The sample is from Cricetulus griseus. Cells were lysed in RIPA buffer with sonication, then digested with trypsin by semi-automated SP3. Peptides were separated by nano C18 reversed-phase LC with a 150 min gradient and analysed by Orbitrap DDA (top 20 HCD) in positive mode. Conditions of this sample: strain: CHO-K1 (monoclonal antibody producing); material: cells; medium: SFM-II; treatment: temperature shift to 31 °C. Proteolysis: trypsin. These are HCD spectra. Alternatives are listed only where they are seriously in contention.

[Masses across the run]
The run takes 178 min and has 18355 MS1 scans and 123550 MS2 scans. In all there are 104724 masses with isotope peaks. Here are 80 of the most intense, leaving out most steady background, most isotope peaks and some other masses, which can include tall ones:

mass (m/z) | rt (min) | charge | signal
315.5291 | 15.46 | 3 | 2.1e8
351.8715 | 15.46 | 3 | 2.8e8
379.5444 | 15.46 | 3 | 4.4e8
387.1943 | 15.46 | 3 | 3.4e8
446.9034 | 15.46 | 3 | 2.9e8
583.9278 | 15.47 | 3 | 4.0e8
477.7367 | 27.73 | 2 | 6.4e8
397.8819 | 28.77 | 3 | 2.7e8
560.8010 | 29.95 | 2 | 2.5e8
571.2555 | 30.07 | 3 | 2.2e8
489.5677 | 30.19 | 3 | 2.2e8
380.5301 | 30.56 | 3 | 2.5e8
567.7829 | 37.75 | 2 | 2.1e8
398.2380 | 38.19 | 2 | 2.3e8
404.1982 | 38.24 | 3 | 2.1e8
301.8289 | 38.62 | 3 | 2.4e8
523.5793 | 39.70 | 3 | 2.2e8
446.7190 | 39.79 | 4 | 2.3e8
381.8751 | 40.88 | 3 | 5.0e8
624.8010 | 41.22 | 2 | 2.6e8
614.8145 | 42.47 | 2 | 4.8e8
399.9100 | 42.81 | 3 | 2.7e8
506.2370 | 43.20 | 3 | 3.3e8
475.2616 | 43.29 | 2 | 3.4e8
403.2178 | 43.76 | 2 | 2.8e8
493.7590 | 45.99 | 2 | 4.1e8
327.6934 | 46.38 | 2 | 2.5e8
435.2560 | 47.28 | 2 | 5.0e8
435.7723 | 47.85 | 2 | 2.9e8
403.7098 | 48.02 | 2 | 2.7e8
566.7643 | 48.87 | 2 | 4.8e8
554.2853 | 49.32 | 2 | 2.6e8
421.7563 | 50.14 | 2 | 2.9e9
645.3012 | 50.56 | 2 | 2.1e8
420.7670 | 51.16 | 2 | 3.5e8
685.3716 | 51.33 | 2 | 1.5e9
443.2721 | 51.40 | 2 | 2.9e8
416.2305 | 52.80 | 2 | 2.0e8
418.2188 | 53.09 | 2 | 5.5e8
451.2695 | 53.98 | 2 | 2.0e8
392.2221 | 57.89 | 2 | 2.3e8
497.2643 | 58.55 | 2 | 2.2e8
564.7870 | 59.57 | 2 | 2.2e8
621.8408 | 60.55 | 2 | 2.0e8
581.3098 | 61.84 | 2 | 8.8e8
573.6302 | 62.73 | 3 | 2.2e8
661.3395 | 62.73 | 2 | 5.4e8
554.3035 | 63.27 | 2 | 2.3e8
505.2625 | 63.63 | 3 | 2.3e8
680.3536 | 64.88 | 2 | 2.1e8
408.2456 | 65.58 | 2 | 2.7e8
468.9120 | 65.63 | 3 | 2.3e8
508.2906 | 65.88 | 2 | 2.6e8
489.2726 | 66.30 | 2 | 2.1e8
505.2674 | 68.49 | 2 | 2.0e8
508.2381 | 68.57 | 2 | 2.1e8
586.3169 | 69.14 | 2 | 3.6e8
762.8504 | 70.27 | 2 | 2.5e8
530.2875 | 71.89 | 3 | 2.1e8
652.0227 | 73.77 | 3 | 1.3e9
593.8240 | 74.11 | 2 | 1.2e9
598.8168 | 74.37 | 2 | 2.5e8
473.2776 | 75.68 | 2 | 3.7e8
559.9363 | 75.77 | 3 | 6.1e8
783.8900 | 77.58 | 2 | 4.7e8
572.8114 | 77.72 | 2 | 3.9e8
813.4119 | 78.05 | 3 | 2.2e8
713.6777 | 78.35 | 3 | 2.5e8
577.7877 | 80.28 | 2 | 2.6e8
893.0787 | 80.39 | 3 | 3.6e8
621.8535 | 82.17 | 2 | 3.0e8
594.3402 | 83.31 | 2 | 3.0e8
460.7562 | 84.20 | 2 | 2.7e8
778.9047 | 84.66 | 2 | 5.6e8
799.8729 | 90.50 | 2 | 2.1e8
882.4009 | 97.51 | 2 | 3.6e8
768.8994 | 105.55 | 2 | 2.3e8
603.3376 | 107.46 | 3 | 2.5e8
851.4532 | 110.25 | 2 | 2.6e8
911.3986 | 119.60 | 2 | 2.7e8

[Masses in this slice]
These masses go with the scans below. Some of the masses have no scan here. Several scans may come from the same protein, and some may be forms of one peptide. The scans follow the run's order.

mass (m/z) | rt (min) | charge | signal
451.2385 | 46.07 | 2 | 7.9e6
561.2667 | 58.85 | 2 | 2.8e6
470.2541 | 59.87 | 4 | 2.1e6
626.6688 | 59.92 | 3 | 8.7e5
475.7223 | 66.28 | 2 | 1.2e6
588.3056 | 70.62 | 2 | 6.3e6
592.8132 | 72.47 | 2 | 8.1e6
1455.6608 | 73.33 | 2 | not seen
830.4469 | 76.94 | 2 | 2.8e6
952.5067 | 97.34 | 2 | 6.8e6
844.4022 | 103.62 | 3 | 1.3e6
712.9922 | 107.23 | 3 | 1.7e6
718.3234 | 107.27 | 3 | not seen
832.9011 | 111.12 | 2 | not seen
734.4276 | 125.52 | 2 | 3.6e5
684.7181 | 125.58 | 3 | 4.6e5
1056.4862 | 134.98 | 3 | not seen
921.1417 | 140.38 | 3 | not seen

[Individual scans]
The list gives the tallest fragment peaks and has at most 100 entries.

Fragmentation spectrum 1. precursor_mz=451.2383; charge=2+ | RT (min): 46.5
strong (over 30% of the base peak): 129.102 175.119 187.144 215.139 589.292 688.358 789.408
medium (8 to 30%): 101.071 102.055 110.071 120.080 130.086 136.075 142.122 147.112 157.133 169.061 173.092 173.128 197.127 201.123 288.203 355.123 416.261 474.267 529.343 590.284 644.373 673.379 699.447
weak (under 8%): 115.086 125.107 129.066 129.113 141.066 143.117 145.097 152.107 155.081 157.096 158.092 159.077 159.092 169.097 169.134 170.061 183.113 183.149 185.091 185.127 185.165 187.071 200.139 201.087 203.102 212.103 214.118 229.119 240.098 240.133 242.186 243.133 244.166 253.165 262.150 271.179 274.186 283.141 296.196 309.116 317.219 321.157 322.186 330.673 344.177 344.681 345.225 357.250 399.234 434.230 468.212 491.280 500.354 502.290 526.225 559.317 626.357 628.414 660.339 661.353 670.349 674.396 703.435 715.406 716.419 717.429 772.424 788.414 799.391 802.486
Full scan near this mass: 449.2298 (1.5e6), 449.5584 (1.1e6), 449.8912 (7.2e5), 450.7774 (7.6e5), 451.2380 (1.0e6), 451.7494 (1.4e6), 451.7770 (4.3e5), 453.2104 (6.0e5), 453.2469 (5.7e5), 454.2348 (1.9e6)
Assignment: EGADLQLR - very high, 99%
Source protein: Lysosomal alpha-glucosidase (A0A8C2QK49)
Fragment annotation:
  175.119 y(1)
  416.261 y(3)
  529.343 y(4)
  288.203 y(2)
  644.373 y(5)
  102.055 a(1)
  355.123 b(4)-H2O
  101.071 imm(Q)
  169.061 b(2)-H2O
  187.071 b(2)
  772.424 y(7)
  399.234 y(3)-NH3
  158.092 y(1)-NH3
  715.406 y(6)
  240.098 b(3)-H2O
  159.077 a(2)
  626.357 y(5)-H2O
  129.113 imm(R)
  468.212 b(5)-H2O
  271.179 y(2)-NH3

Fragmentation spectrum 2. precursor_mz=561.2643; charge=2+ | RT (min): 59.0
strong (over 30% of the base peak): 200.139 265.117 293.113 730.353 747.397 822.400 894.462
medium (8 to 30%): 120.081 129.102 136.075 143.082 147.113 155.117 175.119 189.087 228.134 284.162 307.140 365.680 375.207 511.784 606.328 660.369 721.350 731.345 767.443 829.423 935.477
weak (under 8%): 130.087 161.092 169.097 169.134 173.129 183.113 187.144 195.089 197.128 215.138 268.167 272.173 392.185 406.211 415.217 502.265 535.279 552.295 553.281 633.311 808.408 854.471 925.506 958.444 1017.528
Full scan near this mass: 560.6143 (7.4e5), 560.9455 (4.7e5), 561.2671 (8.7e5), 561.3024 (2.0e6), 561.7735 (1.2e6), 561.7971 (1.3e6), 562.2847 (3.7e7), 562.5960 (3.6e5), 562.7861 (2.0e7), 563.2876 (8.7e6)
Assignment: YEVPMETPR - very high, 99%
Source protein: Lysosomal alpha-glucosidase (A0A8C2QK49)
Fragment annotation:
  730.353 y(6)
  293.113 b(2)
  265.117 a(2)
  365.680 y(6)++
  136.075 imm(Y)
  829.423 y(7)
  175.119 y(1)
  502.265 y(4)
  406.211 y(7)-H2O++
  633.311 y(5)
  392.185 b(3)
  415.217 y(7)++
  272.173 y(2)

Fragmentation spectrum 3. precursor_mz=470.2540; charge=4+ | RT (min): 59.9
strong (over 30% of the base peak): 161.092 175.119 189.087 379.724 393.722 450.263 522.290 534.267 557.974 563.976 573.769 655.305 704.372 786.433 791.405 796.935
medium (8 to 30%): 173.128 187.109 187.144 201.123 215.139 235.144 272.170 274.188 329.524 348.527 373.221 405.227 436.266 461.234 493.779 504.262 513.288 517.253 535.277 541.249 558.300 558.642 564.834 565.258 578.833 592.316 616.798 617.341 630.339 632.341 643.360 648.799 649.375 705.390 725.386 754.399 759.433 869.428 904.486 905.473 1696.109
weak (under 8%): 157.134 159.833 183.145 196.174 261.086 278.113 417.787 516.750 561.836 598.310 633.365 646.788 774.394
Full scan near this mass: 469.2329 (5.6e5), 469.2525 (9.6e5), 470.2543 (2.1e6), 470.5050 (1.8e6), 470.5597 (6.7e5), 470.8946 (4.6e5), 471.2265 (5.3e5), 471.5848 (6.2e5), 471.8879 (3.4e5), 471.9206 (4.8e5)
Assignment: STPGLRPQHLSGLEMVR - very high, 99%
Source protein: RNA 3'-terminal phosphate cyclase (LOC100760159, A0A9J7F9S2)
Fragment annotation:
  791.405 y(7)
  563.976 y(15)+++
  161.092 a(2)
  534.267 y(4)
  189.087 b(2)
  796.935 y(14)++
  704.372 y(6)
  175.119 y(1)
  405.227 y(3)
  649.375 internal PGLRPQ
  904.486 y(8)
  274.188 y(2)

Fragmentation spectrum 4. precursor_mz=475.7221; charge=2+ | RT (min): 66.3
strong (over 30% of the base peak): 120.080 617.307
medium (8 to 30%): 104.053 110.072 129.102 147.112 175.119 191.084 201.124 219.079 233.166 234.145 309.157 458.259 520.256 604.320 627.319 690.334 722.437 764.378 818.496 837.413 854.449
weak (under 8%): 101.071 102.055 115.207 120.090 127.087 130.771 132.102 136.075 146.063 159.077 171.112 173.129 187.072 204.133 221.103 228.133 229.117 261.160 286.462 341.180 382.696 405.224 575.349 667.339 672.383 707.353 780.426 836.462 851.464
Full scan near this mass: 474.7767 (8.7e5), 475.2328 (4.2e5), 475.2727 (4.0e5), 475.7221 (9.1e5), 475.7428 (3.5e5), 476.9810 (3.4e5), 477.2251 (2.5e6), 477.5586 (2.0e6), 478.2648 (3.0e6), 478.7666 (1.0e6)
Assignment: ADFPDMVR - very high, 98%
Source protein: Lysosomal alpha-glucosidase (A0A8C2QK49)
Fragment annotation:
  120.080 imm(F)
  617.307 y(5)
  309.157 y(5)++
  104.053 imm(M)
  175.119 y(1)
  520.256 y(4)
  764.378 y(6)
  187.072 b(2)
  405.224 y(3)
  159.077 a(2)
  382.696 y(6)++

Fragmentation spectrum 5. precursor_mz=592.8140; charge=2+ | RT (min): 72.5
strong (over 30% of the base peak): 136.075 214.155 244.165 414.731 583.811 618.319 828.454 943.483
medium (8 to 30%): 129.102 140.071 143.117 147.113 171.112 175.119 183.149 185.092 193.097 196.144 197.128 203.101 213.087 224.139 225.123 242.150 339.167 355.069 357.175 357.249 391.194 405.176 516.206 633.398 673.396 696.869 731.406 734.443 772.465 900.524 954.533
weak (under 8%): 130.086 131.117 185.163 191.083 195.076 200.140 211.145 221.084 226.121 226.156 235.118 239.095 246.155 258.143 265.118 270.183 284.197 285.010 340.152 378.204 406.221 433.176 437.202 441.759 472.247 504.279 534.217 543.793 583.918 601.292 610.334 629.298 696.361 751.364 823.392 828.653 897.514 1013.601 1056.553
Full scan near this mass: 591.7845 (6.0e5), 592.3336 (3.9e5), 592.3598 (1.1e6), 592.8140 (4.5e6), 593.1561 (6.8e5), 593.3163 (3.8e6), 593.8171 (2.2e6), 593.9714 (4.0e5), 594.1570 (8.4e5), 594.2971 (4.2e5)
Assignment: QLDPINLTDR - very high, 99%
Source protein: RNA 3'-terminal phosphate cyclase (LOC100760159, A0A9J7F9S2)
Fragment annotation:
  828.454 y(7)
  583.811 precursor-H2O++
  943.483 y(8)
  618.319 y(5)
  414.731 y(7)++
  214.155 a(2)
  242.150 b(2)
  339.167 b(3)-H2O
  175.119 y(1)
  183.149 internal PI-CO
  225.123 b(2)-NH3
  224.139 b(2)-H2O
  185.092 internal DP-CO
  391.194 y(3)
  731.406 y(6)
  213.087 internal DP
  357.175 b(3)
  504.279 y(4)
  211.145 internal PI
  437.202 b(4)-NH3
  601.292 y(5)-NH3
  340.152 b(3)-NH3
  1056.553 y(9)
  472.247 y(8)++
  406.221 y(7)-NH3++
Probably co-isolated: ETGYTYILPK, charge 2, m/z 592.81; its peaks: y(1) 147.113, y(2) 244.165, y(3) 357.249, y(5) 633.398, y(6) 734.443, y(8) 954.533

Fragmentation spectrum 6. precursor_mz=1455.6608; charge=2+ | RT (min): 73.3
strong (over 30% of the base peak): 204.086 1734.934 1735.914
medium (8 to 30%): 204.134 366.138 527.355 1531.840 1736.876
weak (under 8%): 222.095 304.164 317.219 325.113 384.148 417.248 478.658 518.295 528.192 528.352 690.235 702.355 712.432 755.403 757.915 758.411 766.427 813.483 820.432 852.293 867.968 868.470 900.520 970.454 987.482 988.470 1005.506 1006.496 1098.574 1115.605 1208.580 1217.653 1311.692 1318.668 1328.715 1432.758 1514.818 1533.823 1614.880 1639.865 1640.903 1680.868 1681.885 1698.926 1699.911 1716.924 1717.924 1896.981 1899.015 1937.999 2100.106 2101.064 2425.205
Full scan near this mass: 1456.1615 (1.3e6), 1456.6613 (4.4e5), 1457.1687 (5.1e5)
Assignment: GVFITN(+1378.48)STGQPLIGK - high, 90%
Source protein: Lysosomal alpha-glucosidase (A0A8C2QK49)
Fragment annotation:
  1734.934 Y1
  204.086 HexNAc oxonium
  1531.840 Y0
  366.138 HexHexNAc oxonium
  527.355 y(5)
  204.134 y(2)
  1005.506 b(10)
  712.432 y(7)
  304.164 b(3)
  900.520 y(9)
  528.192 Hex2HexNAc oxonium
  1328.715 b(13)
  868.470 Y1++ iso1
  988.470 b(10)-NH3
  317.219 y(3)
  867.968 Y1++
  1937.999 Y2
  813.483 y(8)
  1311.692 b(13)-NH3
  766.427 Y0++
  1115.605 y(11)
  518.295 b(5)
  417.248 b(4)
  820.432 b(8)
  702.355 b(7)-NH3
  1098.574 y(11)-NH3
  987.482 b(10)-H2O

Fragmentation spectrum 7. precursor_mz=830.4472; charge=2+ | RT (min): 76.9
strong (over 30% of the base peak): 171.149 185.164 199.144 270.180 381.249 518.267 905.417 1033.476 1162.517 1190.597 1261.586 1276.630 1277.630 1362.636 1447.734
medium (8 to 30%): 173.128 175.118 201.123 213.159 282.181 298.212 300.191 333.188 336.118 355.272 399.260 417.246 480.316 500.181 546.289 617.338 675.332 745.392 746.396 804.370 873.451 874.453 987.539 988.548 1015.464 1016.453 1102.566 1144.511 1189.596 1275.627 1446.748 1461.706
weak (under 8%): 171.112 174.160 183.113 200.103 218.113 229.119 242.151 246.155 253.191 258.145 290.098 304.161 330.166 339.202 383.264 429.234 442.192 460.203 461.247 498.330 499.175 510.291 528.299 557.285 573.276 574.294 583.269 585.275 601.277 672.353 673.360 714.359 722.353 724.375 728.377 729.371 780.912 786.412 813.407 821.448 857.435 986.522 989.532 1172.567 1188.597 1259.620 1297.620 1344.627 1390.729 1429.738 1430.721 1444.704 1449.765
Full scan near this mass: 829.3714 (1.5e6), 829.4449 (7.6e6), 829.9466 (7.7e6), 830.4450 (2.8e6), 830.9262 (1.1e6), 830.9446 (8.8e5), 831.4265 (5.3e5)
Assignment: no peptide assigned
Part of the spectrum fits: VIGLSSDLQQVGGASAR, charge 2, m/z 829.45; its peaks: y(1) 175.118, b(2) 213.159, y(2) 246.155, b(3) 270.180, y(3) 333.188, b(4) 383.264, y(5) 461.247, y(6) 518.267, y(7) 617.338, b(7) 672.353, y(8) 745.392, y(9) 873.451, y(12) 1188.597, y(13) 1275.627

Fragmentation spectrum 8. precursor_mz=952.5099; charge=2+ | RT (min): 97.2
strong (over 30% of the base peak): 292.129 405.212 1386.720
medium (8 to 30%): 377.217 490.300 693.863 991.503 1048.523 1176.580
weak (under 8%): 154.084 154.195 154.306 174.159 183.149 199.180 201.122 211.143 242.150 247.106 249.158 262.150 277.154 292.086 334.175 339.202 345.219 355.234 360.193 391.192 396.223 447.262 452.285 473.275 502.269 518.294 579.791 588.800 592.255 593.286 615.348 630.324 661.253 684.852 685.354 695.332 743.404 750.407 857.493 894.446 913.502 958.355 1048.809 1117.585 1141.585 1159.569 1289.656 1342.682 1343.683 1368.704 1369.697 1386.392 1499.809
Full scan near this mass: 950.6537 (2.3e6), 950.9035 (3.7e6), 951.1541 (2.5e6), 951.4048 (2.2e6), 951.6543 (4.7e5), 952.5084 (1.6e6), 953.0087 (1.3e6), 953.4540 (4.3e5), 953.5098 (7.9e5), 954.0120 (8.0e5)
Assignment: AGYIIPLQGPSLTTTESR - very high, 99%
Source protein: Lysosomal alpha-glucosidase (A0A8C2QK49)
Fragment annotation:
  1386.720 y(13)
  405.212 b(4)
  292.129 b(3)
  1048.523 y(10)
  693.863 y(13)++
  377.217 a(4)
  991.503 y(9)
  1176.580 y(11)
  490.300 a(5)
  1499.809 y(14)
  518.294 b(5)
  339.202 internal PLQ
  750.407 y(14)++
  1289.656 y(12)
  211.143 internal IP
  183.149 internal IP-CO
  262.150 y(2)
  1369.697 y(13)-NH3
  588.800 y(11)++
  685.354 y(13)-NH3++
  334.175 internal GYI
  242.150 internal LQ
  593.286 y(5)
  249.158 internal YI-CO
  615.348 b(6)
  1368.704 y(13)-H2O
  396.223 internal PLQG
  447.262 internal GYII
  277.154 internal YI
  579.791 y(11)-H2O++
  452.285 internal IPLQ
  391.192 y(3)
  894.446 y(8)
  684.852 y(13)-H2O++
  913.502 b(9)
  201.122 internal SL

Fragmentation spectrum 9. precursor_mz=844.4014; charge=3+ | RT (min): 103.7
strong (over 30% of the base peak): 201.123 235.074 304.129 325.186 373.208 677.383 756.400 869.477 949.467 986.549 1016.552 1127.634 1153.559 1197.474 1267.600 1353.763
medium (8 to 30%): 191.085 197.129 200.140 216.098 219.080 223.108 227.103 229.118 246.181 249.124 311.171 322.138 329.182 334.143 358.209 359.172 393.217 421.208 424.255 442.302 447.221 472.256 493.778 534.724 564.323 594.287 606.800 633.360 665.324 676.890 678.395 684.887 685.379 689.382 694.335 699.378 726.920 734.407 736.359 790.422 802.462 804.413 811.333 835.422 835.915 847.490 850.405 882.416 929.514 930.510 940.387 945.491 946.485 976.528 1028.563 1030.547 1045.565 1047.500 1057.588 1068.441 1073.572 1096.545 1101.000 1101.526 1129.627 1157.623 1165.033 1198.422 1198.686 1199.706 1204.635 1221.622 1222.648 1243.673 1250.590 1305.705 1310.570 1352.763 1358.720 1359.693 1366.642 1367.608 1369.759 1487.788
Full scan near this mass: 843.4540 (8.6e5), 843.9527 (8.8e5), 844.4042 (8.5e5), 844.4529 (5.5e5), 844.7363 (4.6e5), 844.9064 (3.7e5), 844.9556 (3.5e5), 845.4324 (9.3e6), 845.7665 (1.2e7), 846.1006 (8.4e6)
Assignment: DLC(+57.02)DGHLEGAEIGSTEITFIPEK - very high, 99%
Source protein: RNA 3'-terminal phosphate cyclase (LOC100760159, A0A9J7F9S2)
Fragment annotation:
  373.208 y(3)
  1197.474 b(11)
  201.123 a(2)
  734.407 y(6)
  229.118 b(2)
  1221.622 y(11)
  1310.570 b(12)
  1367.608 b(13)
  1068.441 b(10)
  976.528 y(8)
  940.387 b(8)
  847.490 y(7)
  811.333 b(7)
  424.255 y(7)++
  633.360 y(5)
  534.724 b(10)++
Probably co-isolated: SM(+15.99)VPVQVQLDMPVVK, charge 2, m/z 843.45; its peaks: b(2) 235.074, y(2) 246.181, b(3) 334.143, y(4) 442.302, y(8) 929.514, y(12) 1352.763

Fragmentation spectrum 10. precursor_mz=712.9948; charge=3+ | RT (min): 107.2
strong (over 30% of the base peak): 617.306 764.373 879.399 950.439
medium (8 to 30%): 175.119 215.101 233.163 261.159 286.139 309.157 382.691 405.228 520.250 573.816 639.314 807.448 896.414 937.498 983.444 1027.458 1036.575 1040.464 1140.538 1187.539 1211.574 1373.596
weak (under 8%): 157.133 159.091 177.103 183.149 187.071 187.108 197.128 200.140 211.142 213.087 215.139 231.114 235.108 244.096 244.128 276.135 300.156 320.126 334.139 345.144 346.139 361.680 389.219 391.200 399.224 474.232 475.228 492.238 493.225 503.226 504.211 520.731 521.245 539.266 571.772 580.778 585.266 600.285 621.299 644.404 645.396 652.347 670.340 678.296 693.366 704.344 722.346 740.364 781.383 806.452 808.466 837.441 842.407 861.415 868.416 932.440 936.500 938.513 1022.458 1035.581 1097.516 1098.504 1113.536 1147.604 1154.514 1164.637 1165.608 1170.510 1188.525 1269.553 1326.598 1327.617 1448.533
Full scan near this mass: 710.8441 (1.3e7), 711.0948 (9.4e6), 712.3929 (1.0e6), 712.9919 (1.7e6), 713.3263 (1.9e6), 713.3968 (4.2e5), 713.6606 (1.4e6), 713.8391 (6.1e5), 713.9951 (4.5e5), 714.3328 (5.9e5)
Against scan 4, this peptide measures about 1186.53 Da heavier. The peaks in common include scan 4's y(1), y(3), y(4), y(5), y(5)++, y(6) and y(6)++. Moved by the same mass: that scan's b(2) to 1373.596 (b(12) here).
Assignment: KDFTFTQDGFADFPDMVR - very high, 99%
Source protein: Lysosomal alpha-glucosidase (A0A8C2QK49)
Fragment annotation:
  617.306 y(5)
  764.373 y(6)
  879.399 y(7)
  950.439 y(8)
  1040.464 b(9)
  309.157 y(5)++
  520.250 y(4)
  405.228 y(3)
  639.314 b(5)
  175.119 y(1)
  1187.539 b(10)
  1373.596 b(12)
  983.444 b(8)
  382.691 y(6)++
  492.238 b(4)
  868.416 b(7)
  1154.514 y(10)
  1269.553 y(11)
  621.299 b(5)-H2O
  244.128 b(2)
  391.200 b(3)
  600.285 y(5)-NH3
  213.087 internal PD
  740.364 b(6)
  520.731 b(9)++
  1170.510 b(10)-NH3
  276.135 internal GFA
  334.139 internal FAD
  678.296 b(12)-H2O++
  1022.458 b(9)-H2O
  474.232 b(4)-H2O
  722.346 b(6)-H2O
  187.071 internal AD
  932.440 y(8)-H2O
  1097.516 y(9)
  231.114 internal MV
  585.266 b(10)-H2O++
  346.139 internal DMV
  300.156 y(5)-H2O++
  361.680 b(6)-H2O++
  503.226 y(4)-NH3

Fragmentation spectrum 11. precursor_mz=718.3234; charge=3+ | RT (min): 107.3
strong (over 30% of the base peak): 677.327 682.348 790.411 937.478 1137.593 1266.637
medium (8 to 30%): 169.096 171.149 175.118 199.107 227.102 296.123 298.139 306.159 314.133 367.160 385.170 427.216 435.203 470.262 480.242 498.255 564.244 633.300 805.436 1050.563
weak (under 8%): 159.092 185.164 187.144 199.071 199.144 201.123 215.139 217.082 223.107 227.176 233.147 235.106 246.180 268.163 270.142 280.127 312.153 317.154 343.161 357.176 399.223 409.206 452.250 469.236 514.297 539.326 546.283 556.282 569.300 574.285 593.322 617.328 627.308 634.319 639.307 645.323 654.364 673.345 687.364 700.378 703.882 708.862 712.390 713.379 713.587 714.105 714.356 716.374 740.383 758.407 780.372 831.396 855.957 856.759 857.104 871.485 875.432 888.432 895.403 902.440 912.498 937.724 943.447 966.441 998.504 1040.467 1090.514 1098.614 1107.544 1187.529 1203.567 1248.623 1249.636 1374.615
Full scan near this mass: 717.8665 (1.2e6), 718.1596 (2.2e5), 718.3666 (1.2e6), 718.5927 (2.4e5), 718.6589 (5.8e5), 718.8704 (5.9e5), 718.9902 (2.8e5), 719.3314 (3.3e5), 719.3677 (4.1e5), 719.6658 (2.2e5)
Relative to scan 10, this peptide measures about 15.99 Da heavier. Shared peaks include scan 10's b(5), b(9), b(10) and y(1). Shifted by that mass, divided by the ion's charge: that scan's y(5) to 633.300, y(5)++ to 317.154, y(6) to 780.372, y(7) to 895.403, y(8) to 966.441.
Assignment: KDFTFTQDGFADFPDM(+15.99)VR - high, 90%
Source protein: Lysosomal alpha-glucosidase (A0A8C2QK49)
Fragment annotation:
  227.102 b(2)-NH3
  633.300 y(5)
  175.118 y(1)
  317.154 y(5)++
  780.372 y(6)
  1040.467 b(9)
  569.300 y(5)-CH4SO
  895.403 y(7)
  966.441 y(8)
  902.440 y(8)-CH4SO
  639.307 b(5)
  716.374 y(6)-CH4SO
  831.396 y(7)-CH4SO
  1187.529 b(10)

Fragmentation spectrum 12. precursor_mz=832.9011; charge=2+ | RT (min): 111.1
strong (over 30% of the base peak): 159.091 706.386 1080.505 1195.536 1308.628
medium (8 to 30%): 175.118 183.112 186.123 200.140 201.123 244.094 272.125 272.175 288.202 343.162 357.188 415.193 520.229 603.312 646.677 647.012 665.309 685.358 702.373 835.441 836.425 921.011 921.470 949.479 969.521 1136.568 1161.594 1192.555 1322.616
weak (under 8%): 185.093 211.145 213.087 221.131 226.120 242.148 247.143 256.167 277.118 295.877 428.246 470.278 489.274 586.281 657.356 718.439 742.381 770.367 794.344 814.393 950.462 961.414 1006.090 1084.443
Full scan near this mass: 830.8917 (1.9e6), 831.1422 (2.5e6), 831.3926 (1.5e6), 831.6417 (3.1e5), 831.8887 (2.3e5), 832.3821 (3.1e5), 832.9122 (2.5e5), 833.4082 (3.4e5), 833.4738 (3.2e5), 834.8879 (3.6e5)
Assignment: GIWIDMNEPSSFIR - very high, 99%
Source protein: Lysosomal alpha-glucosidase (A0A8C2QK49)
Fragment annotation:
  159.091 imm(W)
  1195.536 y(10)
  706.386 y(6)
  1080.505 y(9)
  1308.628 y(11)
  949.479 y(8)
  357.188 b(3)
  288.202 y(2)
  175.118 y(1)
  415.193 internal WID
  272.125 internal PSS
  835.441 y(7)
  244.094 internal NE
  470.278 b(4)
  185.093 internal PS

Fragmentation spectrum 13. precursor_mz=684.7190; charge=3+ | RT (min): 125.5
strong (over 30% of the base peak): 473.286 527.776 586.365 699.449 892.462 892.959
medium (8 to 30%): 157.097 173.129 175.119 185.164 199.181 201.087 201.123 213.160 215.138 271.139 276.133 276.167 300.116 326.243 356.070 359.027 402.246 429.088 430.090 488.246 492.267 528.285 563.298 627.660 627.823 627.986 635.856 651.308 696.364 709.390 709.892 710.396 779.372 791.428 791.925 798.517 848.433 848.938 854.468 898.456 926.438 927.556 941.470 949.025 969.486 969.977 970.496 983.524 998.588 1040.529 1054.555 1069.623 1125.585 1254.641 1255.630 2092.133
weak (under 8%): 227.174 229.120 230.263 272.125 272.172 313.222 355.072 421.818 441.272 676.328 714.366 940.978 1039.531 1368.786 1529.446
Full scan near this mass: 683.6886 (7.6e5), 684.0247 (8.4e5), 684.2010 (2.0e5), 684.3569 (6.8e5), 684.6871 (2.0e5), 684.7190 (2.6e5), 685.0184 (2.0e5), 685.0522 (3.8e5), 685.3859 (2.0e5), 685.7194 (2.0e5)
Assignment: GVNADKVGIEAAEVLLANLR - very high, 99%
Source protein: RNA 3'-terminal phosphate cyclase (LOC100760159, A0A9J7F9S2)
Fragment annotation:
  699.449 y(6)
  586.365 y(5)
  473.286 y(4)
  527.776 b(11)++
  798.517 y(7)
  927.556 y(8)
  402.246 y(3)
  627.823 b(13)++
  854.468 b(9)
  175.119 y(1)
  1254.641 b(13)
  157.097 b(2)
  983.524 b(10)
  563.298 b(12)++
  998.588 y(9)
  1069.623 y(10)
  1125.585 b(12)
  1054.555 b(11)
  271.139 b(3)
  326.243 internal VLL
  492.267 b(10)++
  272.125 internal EAA
  1368.786 y(13)

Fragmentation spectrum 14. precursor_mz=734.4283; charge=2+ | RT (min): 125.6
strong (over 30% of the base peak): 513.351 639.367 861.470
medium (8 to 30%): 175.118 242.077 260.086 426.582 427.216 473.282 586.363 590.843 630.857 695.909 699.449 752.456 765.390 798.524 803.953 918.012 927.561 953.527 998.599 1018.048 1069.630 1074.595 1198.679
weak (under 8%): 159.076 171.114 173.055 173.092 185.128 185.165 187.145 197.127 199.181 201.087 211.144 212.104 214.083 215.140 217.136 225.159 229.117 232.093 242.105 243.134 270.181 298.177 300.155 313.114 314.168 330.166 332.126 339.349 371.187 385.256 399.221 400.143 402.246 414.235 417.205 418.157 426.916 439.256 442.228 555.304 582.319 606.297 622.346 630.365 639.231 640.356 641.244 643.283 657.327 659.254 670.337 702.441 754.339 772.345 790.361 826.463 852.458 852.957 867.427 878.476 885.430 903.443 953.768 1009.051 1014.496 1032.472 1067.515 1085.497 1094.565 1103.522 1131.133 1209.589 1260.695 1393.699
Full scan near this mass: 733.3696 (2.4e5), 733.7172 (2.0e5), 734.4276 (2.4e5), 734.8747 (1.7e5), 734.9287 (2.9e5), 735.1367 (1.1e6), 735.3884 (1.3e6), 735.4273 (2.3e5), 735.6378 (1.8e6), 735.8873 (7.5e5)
Against scan 13, this peptide measures about 584.29 Da lighter. The peaks in common include scan 13's y(3), y(4), y(5), y(6), y(7), y(8), y(9) and y(10). Moved by the same mass: scan 13's b(9) to 270.181 (b(3) here), b(10) to 399.221 (b(4) here), b(13) to 670.337 (b(7) here).
Assignment: VGIEAAEVLLANLR - very high, 99%
Source protein: RNA 3'-terminal phosphate cyclase (LOC100760159, A0A9J7F9S2)
Fragment annotation:
  998.599 y(9)
  1069.630 y(10)
  927.561 y(8)
  699.449 y(6)
  798.524 y(7)
  586.363 y(5)
  1198.679 y(11)
  175.118 y(1)
  590.843 y(11)-H2O++
  473.282 y(4)
  399.221 b(4)
  402.246 y(3)
  670.337 b(7)
  270.181 b(3)

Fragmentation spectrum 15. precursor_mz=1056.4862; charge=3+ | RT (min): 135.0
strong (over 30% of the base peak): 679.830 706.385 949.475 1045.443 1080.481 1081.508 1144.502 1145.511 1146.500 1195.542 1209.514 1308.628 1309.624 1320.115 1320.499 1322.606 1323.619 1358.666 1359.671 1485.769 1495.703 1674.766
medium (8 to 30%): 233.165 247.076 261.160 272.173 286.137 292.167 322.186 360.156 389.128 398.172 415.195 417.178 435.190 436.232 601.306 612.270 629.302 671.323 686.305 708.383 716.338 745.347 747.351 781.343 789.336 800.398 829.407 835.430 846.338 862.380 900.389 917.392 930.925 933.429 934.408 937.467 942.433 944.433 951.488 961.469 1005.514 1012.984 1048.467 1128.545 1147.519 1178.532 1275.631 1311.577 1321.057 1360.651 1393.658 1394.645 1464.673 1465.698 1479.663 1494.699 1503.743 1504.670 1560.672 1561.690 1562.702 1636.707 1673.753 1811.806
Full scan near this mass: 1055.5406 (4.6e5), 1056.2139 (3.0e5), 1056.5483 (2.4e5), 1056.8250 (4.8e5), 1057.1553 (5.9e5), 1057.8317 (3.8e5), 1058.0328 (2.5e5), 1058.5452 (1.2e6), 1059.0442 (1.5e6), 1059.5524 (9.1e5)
Relative to scan 12, the neutral mass is about 1502.65 Da heavier. The peaks in common include that scan's y(6), y(7), y(8), y(10) and y(11).
Assignment: DMVSEFHAQVPFDGIWIDMNEPSSFIR - high, 90%
Source protein: Lysosomal alpha-glucosidase (A0A8C2QK49)
Fragment annotation:
  706.385 y(6)
  1145.511 b(10) iso1
  1195.542 y(10)
  1144.502 b(10)
  1309.624 y(11) iso1
  1674.766 b(15) iso1
  949.475 y(8)
  1308.628 y(11)
  1045.443 b(9)
  417.178 internal PFDG
  835.430 y(7)
  1494.699 y(12)
  1673.753 b(15)
  1178.532 y(10)-NH3
  360.156 internal PFD
  1560.672 b(14)
  436.232 internal HAQV
  716.338 internal PFDGIW
  917.392 b(8)
  612.270 b(11)-H2O++
  846.338 b(7)
  686.305 b(12)-NH3++
  247.076 b(2)
  415.195 internal WID
Probably co-isolated: LFTDGDAALEFADFYDFR, charge 2, m/z 1056.98; its peaks: b(2) 261.160, y(2) 322.186, y(5) 747.351, y(8) 1080.481, y(9) 1209.514, y(10) 1322.606, y(12) 1464.673

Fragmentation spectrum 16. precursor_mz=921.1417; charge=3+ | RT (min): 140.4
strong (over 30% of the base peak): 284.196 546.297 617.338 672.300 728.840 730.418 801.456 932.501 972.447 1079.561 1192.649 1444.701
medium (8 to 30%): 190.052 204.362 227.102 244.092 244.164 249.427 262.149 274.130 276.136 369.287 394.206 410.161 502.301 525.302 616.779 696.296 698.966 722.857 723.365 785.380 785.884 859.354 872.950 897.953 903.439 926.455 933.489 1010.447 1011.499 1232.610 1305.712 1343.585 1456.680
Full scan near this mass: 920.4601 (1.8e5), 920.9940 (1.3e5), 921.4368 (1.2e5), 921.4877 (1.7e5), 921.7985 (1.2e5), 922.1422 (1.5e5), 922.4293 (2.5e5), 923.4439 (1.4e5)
Assignment: HGGTVDEYLQDQLIIFMALANGISR - high, 90%
Source protein: RNA 3'-terminal phosphate cyclase (LOC100760159, A0A9J7F9S2)
Fragment annotation:
  728.840 b(13)++
  1079.561 y(10)
  801.456 y(8)
  672.300 b(12)++
  1192.649 y(11)
  932.501 y(9)
  546.297 y(5)
  972.447 b(9)
  730.418 y(7)
  617.338 y(6)
  785.884 b(14)++ iso1
  859.354 b(8)
  1305.712 y(12)
  1343.585 b(12)
  696.296 b(7)
  262.149 y(2)
  1456.680 b(13)
  785.380 b(14)++
  244.092 internal QD

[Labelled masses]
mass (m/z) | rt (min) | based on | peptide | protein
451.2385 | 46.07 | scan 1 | EGADLQLR | Lysosomal alpha-glucosidase (A0A8C2QK49)
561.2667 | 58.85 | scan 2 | YEVPMETPR | Lysosomal alpha-glucosidase (A0A8C2QK49)
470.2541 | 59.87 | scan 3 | STPGLRPQHLSGLEMVR | RNA 3'-terminal phosphate cyclase (A0A9J7F9S2)
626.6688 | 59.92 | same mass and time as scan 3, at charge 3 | STPGLRPQHLSGLEMVR | RNA 3'-terminal phosphate cyclase (A0A9J7F9S2)
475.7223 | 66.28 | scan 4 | ADFPDMVR | Lysosomal alpha-glucosidase (A0A8C2QK49)
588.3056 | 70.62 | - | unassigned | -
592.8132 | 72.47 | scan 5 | QLDPINLTDR | RNA 3'-terminal phosphate cyclase (A0A9J7F9S2)
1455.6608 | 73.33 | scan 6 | GVFITN(+1378.48)STGQPLIGK | Lysosomal alpha-glucosidase (A0A8C2QK49)
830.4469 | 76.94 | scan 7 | unassigned | -
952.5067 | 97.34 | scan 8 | AGYIIPLQGPSLTTTESR | Lysosomal alpha-glucosidase (A0A8C2QK49)
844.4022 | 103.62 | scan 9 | DLC(+57.02)DGHLEGAEIGSTEITFIPEK | RNA 3'-terminal phosphate cyclase (A0A9J7F9S2)
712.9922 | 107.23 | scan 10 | KDFTFTQDGFADFPDMVR | Lysosomal alpha-glucosidase (A0A8C2QK49)
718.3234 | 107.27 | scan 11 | KDFTFTQDGFADFPDM(+15.99)VR | Lysosomal alpha-glucosidase (A0A8C2QK49)
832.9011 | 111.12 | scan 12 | GIWIDMNEPSSFIR | Lysosomal alpha-glucosidase (A0A8C2QK49)
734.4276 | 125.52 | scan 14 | VGIEAAEVLLANLR | RNA 3'-terminal phosphate cyclase (A0A9J7F9S2)
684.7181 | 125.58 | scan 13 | GVNADKVGIEAAEVLLANLR | RNA 3'-terminal phosphate cyclase (A0A9J7F9S2)
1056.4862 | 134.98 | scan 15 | DMVSEFHAQVPFDGIWIDMNEPSSFIR | Lysosomal alpha-glucosidase (A0A8C2QK49)
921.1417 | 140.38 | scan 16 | HGGTVDEYLQDQLIIFMALANGISR | RNA 3'-terminal phosphate cyclase (A0A9J7F9S2)

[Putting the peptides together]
- Scans 1, 2, 4, 6, 8, 10, 11, 12 and 15: 8 peptides of Lysosomal alpha-glucosidase (A0A8C2QK49). These scans cover residues 187-195, 408-425, 461-475, 497-523, 819-836 and 894-901 of its 951 residues.
- Scans 3, 5, 9, 13, 14 and 16: 6 peptides of RNA 3'-terminal phosphate cyclase (LOC100760159, A0A9J7F9S2). These scans cover residues 44-83, 177-186 and 267-311 of its 366 residues.